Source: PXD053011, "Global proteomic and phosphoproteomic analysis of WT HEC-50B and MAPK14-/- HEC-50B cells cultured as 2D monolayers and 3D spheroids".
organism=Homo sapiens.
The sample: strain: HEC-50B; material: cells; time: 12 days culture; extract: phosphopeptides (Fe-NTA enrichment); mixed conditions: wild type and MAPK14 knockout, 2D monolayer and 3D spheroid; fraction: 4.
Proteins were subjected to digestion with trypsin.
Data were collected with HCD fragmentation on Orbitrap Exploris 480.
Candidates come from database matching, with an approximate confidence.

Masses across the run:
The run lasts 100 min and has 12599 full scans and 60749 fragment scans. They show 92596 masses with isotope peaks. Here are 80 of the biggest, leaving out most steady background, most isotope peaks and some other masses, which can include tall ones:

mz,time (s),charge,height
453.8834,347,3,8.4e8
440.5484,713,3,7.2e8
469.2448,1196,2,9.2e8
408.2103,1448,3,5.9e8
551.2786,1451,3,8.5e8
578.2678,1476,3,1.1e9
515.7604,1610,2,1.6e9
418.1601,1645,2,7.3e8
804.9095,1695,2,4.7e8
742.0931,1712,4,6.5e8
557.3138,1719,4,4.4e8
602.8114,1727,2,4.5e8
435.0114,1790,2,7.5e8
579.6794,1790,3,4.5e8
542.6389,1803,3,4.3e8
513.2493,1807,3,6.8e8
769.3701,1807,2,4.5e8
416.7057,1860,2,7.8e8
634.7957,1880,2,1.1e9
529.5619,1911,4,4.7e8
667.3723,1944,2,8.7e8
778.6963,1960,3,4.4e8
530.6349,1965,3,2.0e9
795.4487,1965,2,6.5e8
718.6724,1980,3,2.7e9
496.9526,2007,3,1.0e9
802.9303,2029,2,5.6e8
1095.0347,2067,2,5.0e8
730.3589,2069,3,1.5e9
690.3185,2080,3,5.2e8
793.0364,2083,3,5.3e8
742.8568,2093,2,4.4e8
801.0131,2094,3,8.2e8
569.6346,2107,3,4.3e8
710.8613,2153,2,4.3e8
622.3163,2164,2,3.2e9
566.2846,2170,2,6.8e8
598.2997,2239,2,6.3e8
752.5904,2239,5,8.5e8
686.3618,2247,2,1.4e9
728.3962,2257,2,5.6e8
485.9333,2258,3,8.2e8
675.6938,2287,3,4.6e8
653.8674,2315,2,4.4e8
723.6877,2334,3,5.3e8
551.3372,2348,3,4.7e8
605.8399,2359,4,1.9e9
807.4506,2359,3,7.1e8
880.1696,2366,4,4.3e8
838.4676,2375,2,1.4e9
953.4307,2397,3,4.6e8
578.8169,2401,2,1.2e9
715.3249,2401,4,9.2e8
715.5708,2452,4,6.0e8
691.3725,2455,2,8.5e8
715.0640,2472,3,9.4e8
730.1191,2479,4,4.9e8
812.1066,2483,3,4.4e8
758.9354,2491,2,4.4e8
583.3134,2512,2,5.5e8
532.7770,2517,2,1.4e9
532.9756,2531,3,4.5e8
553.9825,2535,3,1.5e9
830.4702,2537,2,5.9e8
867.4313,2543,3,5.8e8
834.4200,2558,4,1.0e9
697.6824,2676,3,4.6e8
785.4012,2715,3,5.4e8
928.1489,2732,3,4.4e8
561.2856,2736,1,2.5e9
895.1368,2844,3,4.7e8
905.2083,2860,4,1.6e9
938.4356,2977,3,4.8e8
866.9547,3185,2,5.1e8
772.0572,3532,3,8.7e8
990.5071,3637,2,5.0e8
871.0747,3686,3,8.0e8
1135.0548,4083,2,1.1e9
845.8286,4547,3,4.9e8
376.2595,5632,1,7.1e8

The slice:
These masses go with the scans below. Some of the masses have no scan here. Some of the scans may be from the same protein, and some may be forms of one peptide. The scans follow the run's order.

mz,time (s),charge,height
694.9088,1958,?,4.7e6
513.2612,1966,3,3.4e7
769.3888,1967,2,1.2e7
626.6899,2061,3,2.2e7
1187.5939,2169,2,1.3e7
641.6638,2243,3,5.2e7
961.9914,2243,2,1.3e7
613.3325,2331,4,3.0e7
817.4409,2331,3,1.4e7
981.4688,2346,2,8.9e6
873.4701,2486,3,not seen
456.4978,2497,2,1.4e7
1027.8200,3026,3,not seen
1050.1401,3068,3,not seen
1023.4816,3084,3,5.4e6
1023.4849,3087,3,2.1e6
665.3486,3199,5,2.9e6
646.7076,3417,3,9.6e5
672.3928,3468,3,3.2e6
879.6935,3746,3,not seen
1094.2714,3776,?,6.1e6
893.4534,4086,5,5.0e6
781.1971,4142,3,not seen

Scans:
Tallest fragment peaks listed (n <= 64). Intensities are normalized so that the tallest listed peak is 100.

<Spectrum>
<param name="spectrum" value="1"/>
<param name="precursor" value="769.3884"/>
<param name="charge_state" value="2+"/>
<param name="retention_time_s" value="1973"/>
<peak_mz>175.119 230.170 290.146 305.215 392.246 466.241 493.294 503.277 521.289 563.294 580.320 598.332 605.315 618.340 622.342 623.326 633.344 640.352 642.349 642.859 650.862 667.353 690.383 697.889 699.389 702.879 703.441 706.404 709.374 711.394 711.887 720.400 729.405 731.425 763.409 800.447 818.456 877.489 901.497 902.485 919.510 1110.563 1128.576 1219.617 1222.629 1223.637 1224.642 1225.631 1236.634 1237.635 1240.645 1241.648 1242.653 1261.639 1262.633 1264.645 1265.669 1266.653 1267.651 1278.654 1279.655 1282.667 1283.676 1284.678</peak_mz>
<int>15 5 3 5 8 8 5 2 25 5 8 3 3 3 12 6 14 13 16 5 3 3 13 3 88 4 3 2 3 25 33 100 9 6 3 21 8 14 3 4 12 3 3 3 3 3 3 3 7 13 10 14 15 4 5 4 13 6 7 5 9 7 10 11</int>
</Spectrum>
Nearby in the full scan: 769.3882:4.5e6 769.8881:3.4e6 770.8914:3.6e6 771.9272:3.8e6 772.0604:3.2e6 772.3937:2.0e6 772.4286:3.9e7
Likeliest peptide: (+304.21)-SEPIS(+79.97)PPRDR
Assignment confidence: near certain
Protein: Myocyte-specific enhancer factor 2A (MEF2A, Q02078)
Interpreted peaks: 175.119 = y1; 290.146 = y2; 640.352 = y5; 392.246 = b1; 521.289 = b2; 618.340 = b3; 731.425 = b4; 622.342 = y5-H2O; 623.326 = y5-NH3; 709.374 = y6-H3PO4; 919.510 = y8-H3PO4; 503.277 = b2-H2O; 800.447 = b5-H3PO4; 1265.669 = b9-H3PO4; 633.344 = b9-H3PO4++; 493.294 = a2; 720.400 = precursor-H3PO4++; 466.241 = internal PPRD; 305.215 = whole tag

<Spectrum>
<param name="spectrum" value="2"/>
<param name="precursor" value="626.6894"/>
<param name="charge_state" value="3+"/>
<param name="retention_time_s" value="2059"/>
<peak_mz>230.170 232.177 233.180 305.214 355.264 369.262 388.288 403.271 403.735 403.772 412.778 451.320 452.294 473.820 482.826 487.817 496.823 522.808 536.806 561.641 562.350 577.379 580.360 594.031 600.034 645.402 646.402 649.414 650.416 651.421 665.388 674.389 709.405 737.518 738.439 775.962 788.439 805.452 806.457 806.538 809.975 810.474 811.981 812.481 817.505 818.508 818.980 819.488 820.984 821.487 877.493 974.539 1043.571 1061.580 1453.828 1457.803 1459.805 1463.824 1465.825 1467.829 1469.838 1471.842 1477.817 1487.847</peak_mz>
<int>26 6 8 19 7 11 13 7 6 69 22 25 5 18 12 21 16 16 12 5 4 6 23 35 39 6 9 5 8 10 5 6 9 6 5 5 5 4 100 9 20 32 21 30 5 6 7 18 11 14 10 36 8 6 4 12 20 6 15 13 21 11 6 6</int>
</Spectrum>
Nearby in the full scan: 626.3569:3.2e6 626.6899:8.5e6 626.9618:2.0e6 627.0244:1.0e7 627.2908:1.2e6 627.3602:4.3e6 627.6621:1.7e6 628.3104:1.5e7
Likeliest peptide: (+304.21)-K(+304.21)S(+79.97)PAPEEK(+304.21)
Assignment confidence: near certain
Protein: Serine/threonine-protein kinase MRCK gamma (CDC42BPG, Q6DT37)
Interpreted peaks: 451.320 = y1; 580.360 = y2; 709.405 = y3; 806.457 = y4; 403.735 = y4++; 877.493 = y5; 974.539 = y6; 737.518 = b1; 369.262 = b1++; 536.806 = b4++; 562.350 = y2-H2O; 788.439 = y4-H2O; 1043.571 = y7-H3PO4; 806.538 = b2-H3PO4; 403.772 = b2-H3PO4++; 452.294 = b3-H3PO4++; 487.817 = b4-H3PO4++; 665.388 = b7-H3PO4++; 594.031 = precursor-H3PO4+++; 305.214 = whole tag

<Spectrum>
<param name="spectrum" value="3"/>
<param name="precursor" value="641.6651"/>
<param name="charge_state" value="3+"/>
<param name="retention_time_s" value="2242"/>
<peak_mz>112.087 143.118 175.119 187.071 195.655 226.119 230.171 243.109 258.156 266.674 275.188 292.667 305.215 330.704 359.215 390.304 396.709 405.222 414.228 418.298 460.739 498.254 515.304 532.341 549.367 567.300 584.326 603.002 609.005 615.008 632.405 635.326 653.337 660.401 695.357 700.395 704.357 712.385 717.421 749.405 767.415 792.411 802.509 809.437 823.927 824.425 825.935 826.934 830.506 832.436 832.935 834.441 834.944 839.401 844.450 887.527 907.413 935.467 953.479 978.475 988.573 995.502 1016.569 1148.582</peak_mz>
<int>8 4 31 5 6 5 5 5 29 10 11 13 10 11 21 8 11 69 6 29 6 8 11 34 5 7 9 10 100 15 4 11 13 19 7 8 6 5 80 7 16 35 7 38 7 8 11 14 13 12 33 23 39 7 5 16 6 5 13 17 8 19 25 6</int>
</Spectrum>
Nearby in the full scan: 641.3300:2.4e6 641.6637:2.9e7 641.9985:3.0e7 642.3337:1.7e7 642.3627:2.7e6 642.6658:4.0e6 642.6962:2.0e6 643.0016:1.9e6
Likeliest peptide: (+304.21)-LNQGIGEPQS(+79.97)PSRR
Assignment confidence: near certain
Protein: EF-hand domain-containing protein D2 (EFHD2, Q96C19)
Interpreted peaks: 175.119 = y1; 515.304 = y4; 258.156 = y4++; 907.413 = y7; 418.298 = b1; 532.341 = b2; 660.401 = b3; 717.421 = b4; 830.506 = b5; 887.527 = b6; 1016.569 = b7; 584.326 = y5-H3PO4; 292.667 = y5-H3PO4++; 712.385 = y6-H3PO4; 809.437 = y7-H3PO4; 405.222 = y7-H3PO4++; 995.502 = y9-H3PO4; 498.254 = y9-H3PO4++; 704.357 = y13-H3PO4++; 700.395 = b4-NH3; 390.304 = a1; 632.405 = a3; 802.509 = a5; 988.573 = a7; 609.005 = precursor-H3PO4+++; 187.071 = internal GE; 226.119 = internal PQ; 243.109 = internal NQ; 112.087 = imm R-NH3; 305.215 = whole tag

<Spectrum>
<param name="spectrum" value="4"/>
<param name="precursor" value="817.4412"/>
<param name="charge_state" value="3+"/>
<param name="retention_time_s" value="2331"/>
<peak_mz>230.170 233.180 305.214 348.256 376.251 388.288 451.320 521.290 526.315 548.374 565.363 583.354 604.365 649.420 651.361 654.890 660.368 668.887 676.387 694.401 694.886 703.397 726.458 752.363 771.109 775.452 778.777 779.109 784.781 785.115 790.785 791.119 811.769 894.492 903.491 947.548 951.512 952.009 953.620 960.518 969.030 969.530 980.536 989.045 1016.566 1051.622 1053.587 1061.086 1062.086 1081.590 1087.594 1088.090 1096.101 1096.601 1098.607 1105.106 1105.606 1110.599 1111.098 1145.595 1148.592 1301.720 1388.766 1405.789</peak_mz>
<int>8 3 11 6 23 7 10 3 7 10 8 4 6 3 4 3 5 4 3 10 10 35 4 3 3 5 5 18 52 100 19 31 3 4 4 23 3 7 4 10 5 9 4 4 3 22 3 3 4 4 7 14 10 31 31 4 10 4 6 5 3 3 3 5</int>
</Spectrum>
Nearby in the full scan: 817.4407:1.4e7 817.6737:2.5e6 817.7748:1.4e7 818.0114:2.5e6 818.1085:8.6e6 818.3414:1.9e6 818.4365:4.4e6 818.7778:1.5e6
Likeliest peptide: (+304.21)-APPRPLDRES(+79.97)PGVENK(+304.21)
Assignment confidence: near certain
Protein: B-cell CLL/lymphoma 9 protein (BCL9, O00512)
Interpreted peaks: 451.320 = y1; 565.363 = y2; 694.401 = y3; 947.548 = y6; 376.251 = b1; 726.458 = b4; 1051.622 = b7; 526.315 = b7++; 604.365 = b8++; 668.887 = b9++; 1016.566 = y7-H3PO4; 1301.720 = y9-H3PO4; 651.361 = y9-H3PO4++; 989.045 = y15-H3PO4++; 660.368 = b9-NH3++; 1405.789 = b10-H3PO4; 703.397 = b10-H3PO4++; 894.492 = b14-H3PO4++; 951.512 = b15-H3PO4++; 348.256 = a1; 784.781 = precursor-H3PO4+++; 811.769 = precursor-NH3+++; 305.214 = whole tag; 785.115 = precursor-H3PO4+++ 13C; 952.009 = b15-H3PO4++ 13C

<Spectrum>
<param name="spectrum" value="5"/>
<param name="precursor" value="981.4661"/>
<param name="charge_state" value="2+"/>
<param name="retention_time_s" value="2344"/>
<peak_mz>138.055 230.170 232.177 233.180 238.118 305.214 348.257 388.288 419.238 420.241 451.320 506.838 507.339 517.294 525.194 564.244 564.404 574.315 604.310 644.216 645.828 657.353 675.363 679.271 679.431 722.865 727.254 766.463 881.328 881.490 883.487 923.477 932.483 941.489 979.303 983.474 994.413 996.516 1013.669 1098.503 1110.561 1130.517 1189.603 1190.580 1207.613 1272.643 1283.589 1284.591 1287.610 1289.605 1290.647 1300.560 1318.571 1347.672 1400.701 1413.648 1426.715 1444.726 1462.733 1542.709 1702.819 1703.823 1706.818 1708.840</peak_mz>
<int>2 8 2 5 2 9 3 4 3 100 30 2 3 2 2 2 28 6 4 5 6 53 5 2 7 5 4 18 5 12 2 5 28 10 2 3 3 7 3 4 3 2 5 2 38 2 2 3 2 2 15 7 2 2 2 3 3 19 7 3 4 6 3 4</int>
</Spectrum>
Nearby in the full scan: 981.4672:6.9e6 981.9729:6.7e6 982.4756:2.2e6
Likeliest peptide: (+304.21)-DPGT(+79.97)PNDDSDIK(+304.21)
Assignment confidence: very likely
Protein: B-cell CLL/lymphoma 9 protein (BCL9, O00512)
Interpreted peaks: 451.320 = y1; 564.404 = y2; 679.431 = y3; 766.463 = y4; 881.490 = y5; 996.516 = y6; 1110.561 = y7; 1207.613 = y8; 604.310 = y8++; 1542.709 = y11; 420.241 = b1; 517.294 = b2; 574.315 = b3; 1189.603 = y8-H2O; 1190.580 = y8-NH3; 1290.647 = y9-H3PO4; 645.828 = y9-H3PO4++; 1347.672 = y10-H3PO4; 1444.726 = y11-H3PO4; 722.865 = y11-H3PO4++; 657.353 = b4-H3PO4; 983.474 = b7-H3PO4; 1098.503 = b8-H3PO4; 1300.560 = b10-H3PO4; 1413.648 = b11-H3PO4; 932.483 = precursor-H3PO4++; 644.216 = internal PNDDSD; 305.214 = whole tag

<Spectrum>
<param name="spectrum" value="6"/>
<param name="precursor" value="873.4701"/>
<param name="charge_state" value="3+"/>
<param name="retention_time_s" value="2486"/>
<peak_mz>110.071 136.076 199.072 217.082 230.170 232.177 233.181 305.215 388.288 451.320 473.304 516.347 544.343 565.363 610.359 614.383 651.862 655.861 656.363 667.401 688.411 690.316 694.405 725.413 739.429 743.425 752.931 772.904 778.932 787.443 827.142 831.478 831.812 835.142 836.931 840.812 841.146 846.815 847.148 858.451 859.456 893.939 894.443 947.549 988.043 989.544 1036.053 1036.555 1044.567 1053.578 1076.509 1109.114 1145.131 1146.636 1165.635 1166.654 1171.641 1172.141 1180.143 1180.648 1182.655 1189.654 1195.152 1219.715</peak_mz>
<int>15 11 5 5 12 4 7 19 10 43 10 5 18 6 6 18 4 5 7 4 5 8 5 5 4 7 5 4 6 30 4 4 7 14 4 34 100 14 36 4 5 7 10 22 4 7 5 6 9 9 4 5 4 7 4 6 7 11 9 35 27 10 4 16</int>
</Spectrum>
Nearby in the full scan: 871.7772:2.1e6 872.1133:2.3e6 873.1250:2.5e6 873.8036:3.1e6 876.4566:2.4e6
Relative to scan 4, this peptide measures about 168.09 Da heavier. Shared peaks include scan 4's y1, y2, y3 and y6. Shifted by that mass, divided by the ion's charge: that scan's b1 to 544.343 (b3 here), b7 to 1219.715 (b9 here), b7++ to 610.359 (b9++ here), b8++ to 688.411 (b10++ here), b9++ to 752.931 (b11++ here).
Likeliest peptide: (+304.21)-PAAPPRPLDRES(+79.97)PGVENK(+304.21)
Assignment confidence: near certain
Protein: B-cell CLL/lymphoma 9 protein (BCL9, O00512)
Interpreted peaks: 451.320 = y1; 565.363 = y2; 694.405 = y3; 947.549 = y6; 473.304 = b2; 544.343 = b3; 1219.715 = b9; 610.359 = b9++; 688.411 = b10++; 752.931 = b11++; 787.443 = b12-H3PO4++; 516.347 = a3; 840.812 = precursor-H3PO4+++; 305.215 = whole tag

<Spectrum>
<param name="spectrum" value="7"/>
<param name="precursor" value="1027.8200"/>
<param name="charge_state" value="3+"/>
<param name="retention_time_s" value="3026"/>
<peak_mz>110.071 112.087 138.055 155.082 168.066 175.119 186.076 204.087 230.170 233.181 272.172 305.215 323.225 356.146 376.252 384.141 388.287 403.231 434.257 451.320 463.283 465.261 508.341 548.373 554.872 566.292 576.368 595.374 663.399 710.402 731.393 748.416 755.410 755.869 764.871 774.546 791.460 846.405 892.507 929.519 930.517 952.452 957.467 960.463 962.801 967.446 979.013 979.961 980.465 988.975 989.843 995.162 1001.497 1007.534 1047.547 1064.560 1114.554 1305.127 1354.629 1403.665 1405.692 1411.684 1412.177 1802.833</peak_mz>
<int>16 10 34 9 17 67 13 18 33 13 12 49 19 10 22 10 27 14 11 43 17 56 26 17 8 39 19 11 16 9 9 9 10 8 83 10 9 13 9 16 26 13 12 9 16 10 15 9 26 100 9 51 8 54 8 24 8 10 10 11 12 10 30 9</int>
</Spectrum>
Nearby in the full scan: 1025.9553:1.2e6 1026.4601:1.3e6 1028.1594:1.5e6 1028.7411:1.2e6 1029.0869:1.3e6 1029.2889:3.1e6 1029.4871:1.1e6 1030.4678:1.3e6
Likeliest peptide: (+304.21)-ASLSQTDGPPAGS(+79.97)PGQDSDLRQELDR
Assignment confidence: near certain
Protein: Serine/threonine-protein kinase MRCK gamma (CDC42BPG, Q6DT37)
Interpreted peaks: 175.119 = y1; 403.231 = y3; 929.519 = y7; 465.261 = y7++; 566.292 = y9++; 764.871 = y13++; 376.252 = b1; 463.283 = b2; 576.368 = b3; 663.399 = b4; 791.460 = b5; 892.507 = b6; 1007.534 = b7; 1064.560 = b8; 1114.554 = y9-NH3; 755.869 = y13-H2O++; 960.463 = y18-H3PO4++; 988.975 = y19-H3PO4++; 548.373 = a3; 995.162 = precursor-H3PO4+++; 155.082 = internal GP; 112.087 = imm R-NH3; 305.215 = whole tag

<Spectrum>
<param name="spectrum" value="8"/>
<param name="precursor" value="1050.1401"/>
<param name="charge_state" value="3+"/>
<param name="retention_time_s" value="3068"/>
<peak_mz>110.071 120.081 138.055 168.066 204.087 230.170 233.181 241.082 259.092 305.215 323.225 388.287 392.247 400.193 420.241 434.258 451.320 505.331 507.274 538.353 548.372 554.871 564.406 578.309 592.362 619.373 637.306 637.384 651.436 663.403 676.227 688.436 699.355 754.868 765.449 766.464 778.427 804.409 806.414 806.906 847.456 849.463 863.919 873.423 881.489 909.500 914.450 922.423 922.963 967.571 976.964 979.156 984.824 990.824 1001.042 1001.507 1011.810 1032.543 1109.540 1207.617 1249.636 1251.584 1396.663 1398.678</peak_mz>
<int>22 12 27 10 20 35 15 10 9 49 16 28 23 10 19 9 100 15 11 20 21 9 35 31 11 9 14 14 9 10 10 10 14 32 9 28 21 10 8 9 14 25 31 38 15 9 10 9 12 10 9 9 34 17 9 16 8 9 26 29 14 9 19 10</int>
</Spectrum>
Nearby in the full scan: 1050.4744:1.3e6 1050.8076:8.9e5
Compared with scan 5, this peptide measures about 1186.48 Da heavier. Recurring here: that scan's y1, y2, y4, y5 and y8.
Likeliest peptide: (+304.21)-SISADS(+79.97)FDQRDPGT(+79.97)PNDDSDIK(+304.21)
Assignment confidence: near certain
Protein: B-cell CLL/lymphoma 9 protein (BCL9, O00512)
Interpreted peaks: 451.320 = y1; 564.406 = y2; 766.464 = y4; 881.489 = y5; 1207.617 = y8; 392.247 = b1; 505.331 = b2; 592.362 = b3; 663.403 = b4; 778.427 = b5; 847.456 = b6-H3PO4; 1109.540 = b8-H3PO4; 754.868 = b11-H3PO4++; 922.423 = b14-H3PO4++; 400.193 = internal DQR; 120.081 = imm F; 305.215 = whole tag

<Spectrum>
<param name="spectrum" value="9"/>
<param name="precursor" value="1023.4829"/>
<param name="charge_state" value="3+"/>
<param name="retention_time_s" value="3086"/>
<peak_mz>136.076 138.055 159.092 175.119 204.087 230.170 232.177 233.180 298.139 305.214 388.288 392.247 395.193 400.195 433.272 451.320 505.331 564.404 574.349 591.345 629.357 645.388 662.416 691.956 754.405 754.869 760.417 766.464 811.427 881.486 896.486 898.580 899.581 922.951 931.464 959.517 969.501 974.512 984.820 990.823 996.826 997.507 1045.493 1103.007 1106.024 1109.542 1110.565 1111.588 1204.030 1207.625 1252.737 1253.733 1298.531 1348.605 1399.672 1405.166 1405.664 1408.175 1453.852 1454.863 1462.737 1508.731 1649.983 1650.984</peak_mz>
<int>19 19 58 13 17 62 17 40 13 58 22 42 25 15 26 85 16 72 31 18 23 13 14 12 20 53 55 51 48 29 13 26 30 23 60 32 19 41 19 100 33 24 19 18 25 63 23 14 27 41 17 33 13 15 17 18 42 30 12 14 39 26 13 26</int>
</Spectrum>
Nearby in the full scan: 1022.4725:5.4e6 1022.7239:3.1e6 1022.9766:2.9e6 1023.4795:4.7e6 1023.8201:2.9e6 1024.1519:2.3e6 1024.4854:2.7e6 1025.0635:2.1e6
Relative to scan 8, the neutral mass is about 79.97 Da lighter. The peaks in common include that scan's b1, b2, y1, y2, y4 and y5.
Likeliest peptide: (+304.21)-SIS(+79.97)ADSFDQRDPGTPNDDSDIK(+304.21)
Assignment confidence: near certain
Protein: B-cell CLL/lymphoma 9 protein (BCL9, O00512)
Interpreted peaks: 451.320 = y1; 564.404 = y2; 766.464 = y4; 881.486 = y5; 1110.565 = y7; 1462.737 = y11; 931.464 = y14++; 1106.024 = y17++; 392.247 = b1; 505.331 = b2; 922.951 = y14-NH3++; 574.349 = b3-H3PO4; 645.388 = b4-H3PO4; 760.417 = b5-H3PO4; 1109.542 = b8-H3PO4; 1508.731 = b11-H3PO4; 754.869 = b11-H3PO4++; 1045.493 = b17-H3PO4++; 1103.007 = b18-H3PO4++; 1204.030 = b20-H3PO4++; 990.823 = precursor-H3PO4+++; 400.195 = internal DQR; 305.214 = whole tag

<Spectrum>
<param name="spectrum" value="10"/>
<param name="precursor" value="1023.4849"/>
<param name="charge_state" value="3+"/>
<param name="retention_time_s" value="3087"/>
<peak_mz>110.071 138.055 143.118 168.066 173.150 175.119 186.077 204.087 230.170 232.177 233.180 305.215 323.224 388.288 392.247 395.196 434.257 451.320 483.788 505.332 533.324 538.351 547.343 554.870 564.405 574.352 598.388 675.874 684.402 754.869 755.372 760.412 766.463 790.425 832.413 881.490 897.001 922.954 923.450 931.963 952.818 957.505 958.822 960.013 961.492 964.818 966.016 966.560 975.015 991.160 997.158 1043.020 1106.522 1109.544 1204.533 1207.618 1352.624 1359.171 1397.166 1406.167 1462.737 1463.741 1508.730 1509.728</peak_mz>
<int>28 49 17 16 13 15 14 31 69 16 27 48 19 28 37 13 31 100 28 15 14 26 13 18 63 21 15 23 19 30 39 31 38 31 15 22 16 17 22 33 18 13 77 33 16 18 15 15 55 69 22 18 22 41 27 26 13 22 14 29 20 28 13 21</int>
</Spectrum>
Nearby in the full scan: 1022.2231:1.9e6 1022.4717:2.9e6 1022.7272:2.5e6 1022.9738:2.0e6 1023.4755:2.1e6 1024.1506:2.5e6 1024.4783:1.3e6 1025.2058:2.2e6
Same precursor as scan 9 and at about the same time. The peaks in common include scan 9's b1, b2, y1, y2, y4, y5 and y11.
Likeliest peptide: (+304.21)-SIS(+79.97)ADSFDQRDPGTPNDDSDIK(+304.21)
Assignment confidence: very likely
Protein: B-cell CLL/lymphoma 9 protein (BCL9, O00512)
Interpreted peaks: 451.320 = y1; 564.405 = y2; 766.463 = y4; 881.490 = y5; 1207.618 = y8; 1462.737 = y11; 392.247 = b1; 505.332 = b2; 922.954 = y14-NH3++; 574.352 = b3-H3PO4; 760.412 = b5-H3PO4; 1109.544 = b8-H3PO4; 1508.730 = b11-H3PO4; 754.869 = b11-H3PO4++; 305.215 = whole tag; 755.372 = b11-H3PO4++ 13C; 923.450 = y14-NH3++ 13C; 1463.741 = y11 13C; 1509.728 = b11-H3PO4 13C

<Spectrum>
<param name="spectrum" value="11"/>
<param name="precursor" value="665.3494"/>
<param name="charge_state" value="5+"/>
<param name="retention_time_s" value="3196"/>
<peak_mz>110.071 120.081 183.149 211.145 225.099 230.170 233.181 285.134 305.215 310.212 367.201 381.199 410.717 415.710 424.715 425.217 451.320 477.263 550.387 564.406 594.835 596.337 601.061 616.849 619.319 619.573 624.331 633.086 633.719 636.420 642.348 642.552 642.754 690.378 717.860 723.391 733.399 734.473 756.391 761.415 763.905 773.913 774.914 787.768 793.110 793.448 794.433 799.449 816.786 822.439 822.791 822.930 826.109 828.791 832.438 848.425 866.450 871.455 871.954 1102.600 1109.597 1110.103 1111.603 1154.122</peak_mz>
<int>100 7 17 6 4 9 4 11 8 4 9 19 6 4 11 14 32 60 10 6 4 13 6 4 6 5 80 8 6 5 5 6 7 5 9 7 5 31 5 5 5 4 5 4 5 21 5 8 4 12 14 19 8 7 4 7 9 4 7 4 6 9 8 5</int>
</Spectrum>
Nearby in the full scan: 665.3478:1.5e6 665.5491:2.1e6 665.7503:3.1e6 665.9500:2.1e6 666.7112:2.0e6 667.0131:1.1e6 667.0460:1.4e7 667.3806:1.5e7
Likeliest peptide: (+304.21)-GDFHSPIVLGRPPNTEDRES(+79.97)PSVK(+304.21)
Assignment confidence: likely
Could also be: (+304.21)-GDFHSPIVLGRPPNT(+79.97)EDRESPSVK(+304.21) [long shot]
Same sequence; the site is what is uncertain.
Protein: Myocyte-specific enhancer factor 2A (MEF2A, Q02078)
Interpreted peaks for the first candidate: 451.320 = y1; 550.387 = y2; 734.473 = y4; 477.263 = b2; 624.331 = b3; 381.199 = b4++; 848.425 = b5; 424.715 = b5++; 310.212 = y3-H2O++; 822.930 = y12-H3PO4++; 871.455 = y13-H3PO4++; 415.710 = b5-H2O++; 596.337 = a3; 183.149 = internal PI-CO; 211.145 = internal PI; 225.099 = internal HS; 285.134 = internal FH; 636.420 = internal PIVLGR; 110.071 = imm H; 120.081 = imm F; 305.215 = whole tag; 871.954 = y13-H3PO4++ 13C

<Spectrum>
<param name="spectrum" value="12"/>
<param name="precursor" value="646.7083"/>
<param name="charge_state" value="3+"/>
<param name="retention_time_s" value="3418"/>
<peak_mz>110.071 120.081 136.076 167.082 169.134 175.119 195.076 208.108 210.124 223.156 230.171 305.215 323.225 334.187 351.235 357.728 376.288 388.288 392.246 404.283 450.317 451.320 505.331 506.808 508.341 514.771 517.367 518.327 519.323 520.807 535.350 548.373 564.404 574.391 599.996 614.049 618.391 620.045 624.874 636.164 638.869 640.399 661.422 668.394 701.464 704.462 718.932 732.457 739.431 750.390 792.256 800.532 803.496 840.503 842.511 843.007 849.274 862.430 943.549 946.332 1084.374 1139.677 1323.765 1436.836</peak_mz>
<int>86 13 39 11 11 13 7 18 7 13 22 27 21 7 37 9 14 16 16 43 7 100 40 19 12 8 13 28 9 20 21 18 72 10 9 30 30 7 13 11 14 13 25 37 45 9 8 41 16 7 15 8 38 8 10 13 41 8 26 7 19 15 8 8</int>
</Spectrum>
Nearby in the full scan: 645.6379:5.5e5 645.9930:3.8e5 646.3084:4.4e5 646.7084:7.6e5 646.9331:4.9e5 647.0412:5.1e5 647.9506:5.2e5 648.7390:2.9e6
Likeliest peptide: (+304.21)-VLGSAAAS(+79.97)PVHLK(+304.21)
Assignment confidence: near certain
Protein: B-cell CLL/lymphoma 9 protein (BCL9, O00512)
Interpreted peaks: 451.320 = y1; 564.404 = y2; 701.464 = y3; 351.235 = y3++; 800.532 = y4; 404.283 = b1; 517.367 = b2; 574.391 = b3; 661.422 = b4; 732.457 = b5; 803.496 = b6; 519.323 = y7-H3PO4++; 1323.765 = y11-H3PO4; 718.932 = y12-H3PO4++; 943.549 = b8-H3PO4; 1139.677 = b10-H3PO4; 638.869 = b11-H3PO4++; 376.288 = a1; 704.462 = a5; 614.049 = precursor-H3PO4+++; 334.187 = internal PVH; 110.071 = imm H; 305.215 = whole tag

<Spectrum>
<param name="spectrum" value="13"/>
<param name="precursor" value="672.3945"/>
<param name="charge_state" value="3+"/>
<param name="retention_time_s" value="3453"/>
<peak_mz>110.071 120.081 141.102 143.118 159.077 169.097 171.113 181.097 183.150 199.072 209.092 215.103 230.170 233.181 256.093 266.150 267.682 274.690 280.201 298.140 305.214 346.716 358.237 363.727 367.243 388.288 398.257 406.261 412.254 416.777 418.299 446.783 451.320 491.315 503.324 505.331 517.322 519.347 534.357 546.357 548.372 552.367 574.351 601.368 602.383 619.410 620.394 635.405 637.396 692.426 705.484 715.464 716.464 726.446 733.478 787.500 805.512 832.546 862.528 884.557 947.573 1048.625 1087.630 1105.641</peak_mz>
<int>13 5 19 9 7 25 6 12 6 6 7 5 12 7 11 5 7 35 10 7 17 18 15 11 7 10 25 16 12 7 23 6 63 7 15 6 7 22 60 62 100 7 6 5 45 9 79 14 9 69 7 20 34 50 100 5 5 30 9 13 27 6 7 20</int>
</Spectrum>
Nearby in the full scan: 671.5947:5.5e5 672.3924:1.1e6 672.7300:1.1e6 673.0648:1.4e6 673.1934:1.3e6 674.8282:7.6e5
Likeliest peptide: (+304.21)-LQPT(+79.97)PPIPAPAPK(+304.21)
Assignment confidence: near certain
Protein: B-cell CLL/lymphoma 9 protein (BCL9, O00512)
Interpreted peaks: 451.320 = y1; 548.372 = y2; 274.690 = y2++; 619.410 = y3; 716.464 = y4; 787.500 = y5; 884.557 = y6; 418.299 = b1; 546.357 = b2; 602.383 = y3-NH3; 726.446 = b4-H3PO4; 266.150 = internal PAP; 305.214 = whole tag

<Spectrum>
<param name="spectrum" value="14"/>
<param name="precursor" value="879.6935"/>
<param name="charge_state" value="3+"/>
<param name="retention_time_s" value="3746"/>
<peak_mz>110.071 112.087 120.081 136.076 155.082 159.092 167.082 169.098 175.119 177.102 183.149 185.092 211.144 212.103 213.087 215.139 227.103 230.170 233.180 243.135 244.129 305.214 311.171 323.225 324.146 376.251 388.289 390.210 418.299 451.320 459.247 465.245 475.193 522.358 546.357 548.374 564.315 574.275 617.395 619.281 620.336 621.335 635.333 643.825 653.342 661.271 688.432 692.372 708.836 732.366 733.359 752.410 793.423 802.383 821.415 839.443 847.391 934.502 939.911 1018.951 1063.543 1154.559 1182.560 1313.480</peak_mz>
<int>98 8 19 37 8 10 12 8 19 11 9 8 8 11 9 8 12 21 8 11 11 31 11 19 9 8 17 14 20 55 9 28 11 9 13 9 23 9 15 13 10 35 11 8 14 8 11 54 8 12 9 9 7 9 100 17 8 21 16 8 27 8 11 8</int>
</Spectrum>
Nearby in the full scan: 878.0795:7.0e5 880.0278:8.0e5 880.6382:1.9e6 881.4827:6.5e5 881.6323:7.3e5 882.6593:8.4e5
Likeliest peptide: (+304.21)-C(+57.02)VGAELEYDSEHS(+79.97)DWHGFD
Assignment confidence: likely
Could also be: (+304.21)-C(+57.02)VGAELEYDS(+79.97)EHSDWHGFD [long shot]
Same sequence; the site is what is uncertain.
Protein: Adipose-secreted signaling protein (ADISSP, Q9GZN8)
Interpreted peaks for the first candidate: 475.193 = y4; 661.271 = y5; 465.245 = b1; 564.315 = b2; 621.335 = b3; 692.372 = b4; 821.415 = b5; 934.502 = b6; 1063.543 = b7; 1313.480 = y11-H3PO4; 939.911 = b14-H3PO4++; 793.423 = a5; 215.139 = internal EL-CO; 243.135 = internal EL; 324.146 = internal WH; 110.071 = imm H; 120.081 = imm F; 136.076 = imm Y; 159.092 = imm W; 305.214 = whole tag

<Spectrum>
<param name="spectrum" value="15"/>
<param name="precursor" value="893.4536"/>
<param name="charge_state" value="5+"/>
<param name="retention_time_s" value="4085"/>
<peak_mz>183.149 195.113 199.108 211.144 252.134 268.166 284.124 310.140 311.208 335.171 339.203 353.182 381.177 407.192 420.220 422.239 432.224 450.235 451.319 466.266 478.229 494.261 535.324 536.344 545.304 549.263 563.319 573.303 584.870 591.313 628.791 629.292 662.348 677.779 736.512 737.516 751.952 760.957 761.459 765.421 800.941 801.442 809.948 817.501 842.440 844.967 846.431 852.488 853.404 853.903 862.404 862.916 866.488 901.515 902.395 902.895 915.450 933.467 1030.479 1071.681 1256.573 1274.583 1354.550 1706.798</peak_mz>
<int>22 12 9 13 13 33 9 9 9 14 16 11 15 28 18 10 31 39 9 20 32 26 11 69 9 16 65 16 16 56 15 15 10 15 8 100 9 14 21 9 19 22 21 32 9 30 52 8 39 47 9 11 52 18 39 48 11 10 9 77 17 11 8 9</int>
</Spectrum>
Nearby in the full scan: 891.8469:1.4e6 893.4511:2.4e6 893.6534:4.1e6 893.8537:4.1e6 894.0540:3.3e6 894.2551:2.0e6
Likeliest peptide: (+304.21)-K(+304.21)PPGT(+79.97)PPPSALPLGAPPPDALPPGPTPEDS(+79.97)PSLETGSR
Assignment confidence: very likely
Protein: Golgi reassembly-stacking protein 1 (GORASP1, Q9BQQ3)
Interpreted peaks: 420.220 = y4; 549.263 = y5; 662.348 = y6; 846.431 = y8; 1354.550 = y12; 677.779 = y12++; 902.395 = y17++; 737.516 = b1; 809.948 = b10++; 866.488 = b11++; 915.450 = y9-H3PO4; 1030.479 = y10-H3PO4; 1256.573 = y12-H3PO4; 628.791 = y12-H3PO4++; 853.404 = y17-H3PO4++; 1071.681 = b5-H3PO4; 536.344 = b5-H3PO4++; 584.870 = b6-H3PO4++; 765.421 = b9-H2O++; 760.957 = b10-H3PO4++; 800.941 = b10-H2O++; 817.501 = b11-H3PO4++; 183.149 = internal LP-CO; 195.113 = internal PP; 199.108 = internal PT; 211.144 = internal LP; 252.134 = internal PPG; 268.166 = internal PLG; 284.124 = internal PDA; 310.140 = internal PPD; 339.203 = internal PLGA; 353.182 = internal PPSA; 381.177 = internal PPDA; 407.192 = internal PPPD; 450.235 = internal PPPSA; 466.266 = internal PPSAL; 478.229 = internal PPPDA; 494.261 = internal PPDAL; 563.319 = internal PPPSAL; 591.313 = internal PPPDAL; 629.292 = y12-H3PO4++ 13C; 761.459 = b10-H3PO4++ 13C; 801.442 = b10-H2O++ 13C; 853.903 = y17-H3PO4++ 13C; 902.895 = y17++ 13C

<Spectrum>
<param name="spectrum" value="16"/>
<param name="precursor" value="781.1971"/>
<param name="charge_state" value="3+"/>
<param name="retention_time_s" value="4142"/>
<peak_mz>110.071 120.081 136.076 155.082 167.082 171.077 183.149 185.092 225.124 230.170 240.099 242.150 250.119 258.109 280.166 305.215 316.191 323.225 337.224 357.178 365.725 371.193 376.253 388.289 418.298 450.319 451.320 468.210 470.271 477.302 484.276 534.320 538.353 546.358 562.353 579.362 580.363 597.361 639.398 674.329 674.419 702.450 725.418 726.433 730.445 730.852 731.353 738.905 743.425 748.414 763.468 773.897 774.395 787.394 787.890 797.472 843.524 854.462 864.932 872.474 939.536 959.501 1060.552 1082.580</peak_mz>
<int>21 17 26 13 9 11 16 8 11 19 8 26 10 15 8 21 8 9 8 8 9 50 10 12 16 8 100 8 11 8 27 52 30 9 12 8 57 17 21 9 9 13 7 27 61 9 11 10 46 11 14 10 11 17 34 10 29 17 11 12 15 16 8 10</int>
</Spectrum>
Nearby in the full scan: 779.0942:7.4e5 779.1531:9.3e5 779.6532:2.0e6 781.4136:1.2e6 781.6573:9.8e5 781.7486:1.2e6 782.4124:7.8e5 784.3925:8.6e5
Likeliest peptide: unknown

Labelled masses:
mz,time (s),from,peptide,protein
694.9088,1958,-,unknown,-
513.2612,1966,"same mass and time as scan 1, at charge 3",(+304.21)-SEPIS(+79.97)PPRDR,MEF2A
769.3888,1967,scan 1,(+304.21)-SEPIS(+79.97)PPRDR,MEF2A
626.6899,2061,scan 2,(+304.21)-K(+304.21)S(+79.97)PAPEEK(+304.21),CDC42BPG
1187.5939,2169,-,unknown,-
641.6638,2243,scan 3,(+304.21)-LNQGIGEPQS(+79.97)PSRR,EFHD2
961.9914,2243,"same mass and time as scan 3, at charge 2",(+304.21)-LNQGIGEPQS(+79.97)PSRR,EFHD2
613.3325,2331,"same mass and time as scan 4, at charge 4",(+304.21)-APPRPLDRES(+79.97)PGVENK(+304.21),BCL9
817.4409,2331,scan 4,(+304.21)-APPRPLDRES(+79.97)PGVENK(+304.21),BCL9
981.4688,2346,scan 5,(+304.21)-DPGT(+79.97)PNDDSDIK(+304.21),BCL9
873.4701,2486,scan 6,(+304.21)-PAAPPRPLDRES(+79.97)PGVENK(+304.21),BCL9
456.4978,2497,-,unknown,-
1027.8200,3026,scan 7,(+304.21)-ASLSQTDGPPAGS(+79.97)PGQDSDLRQELDR,CDC42BPG
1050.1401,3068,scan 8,(+304.21)-SISADS(+79.97)FDQRDPGT(+79.97)PNDDSDIK(+304.21),BCL9
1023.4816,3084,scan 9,(+304.21)-SIS(+79.97)ADSFDQRDPGTPNDDSDIK(+304.21),BCL9
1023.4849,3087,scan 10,(+304.21)-SIS(+79.97)ADSFDQRDPGTPNDDSDIK(+304.21),BCL9
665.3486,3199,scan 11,(+304.21)-GDFHSPIVLGRPPNTEDRES(+79.97)PSVK(+304.21) (site uncertain),MEF2A
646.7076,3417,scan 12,(+304.21)-VLGSAAAS(+79.97)PVHLK(+304.21),BCL9
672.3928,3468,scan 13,(+304.21)-LQPT(+79.97)PPIPAPAPK(+304.21),BCL9
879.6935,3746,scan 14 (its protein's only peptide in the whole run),(+304.21)-C(+57.02)VGAELEYDSEHS(+79.97)DWHGFD (site uncertain),ADISSP (rests on one peptide)
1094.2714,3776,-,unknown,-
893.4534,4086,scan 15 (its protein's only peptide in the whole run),(+304.21)-K(+304.21)PPGT(+79.97)PPPSALPLGAPPPDALPPGPTPEDS(+79.97)PSLETGSR,GORASP1 (rests on one peptide)
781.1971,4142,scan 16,unknown,-

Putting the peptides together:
- Scans 1 and 11: 2 peptides of Myocyte-specific enhancer factor 2A (MEF2A, Q02078). These scans cover residues 404-413 and 475-498 of its 507 residues.
- Scans 2 and 7: 2 peptides of Serine/threonine-protein kinase MRCK gamma (CDC42BPG, Q6DT37). These scans cover residues 468-493 and 1461-1468 of its 1551 residues.
- Scans 4, 5, 6, 8, 9, 10, 12 and 13: 6 peptides of B-cell CLL/lymphoma 9 protein (BCL9, O00512). These scans cover residues 102-123, 254-284 and 910-922 of its 1426 residues.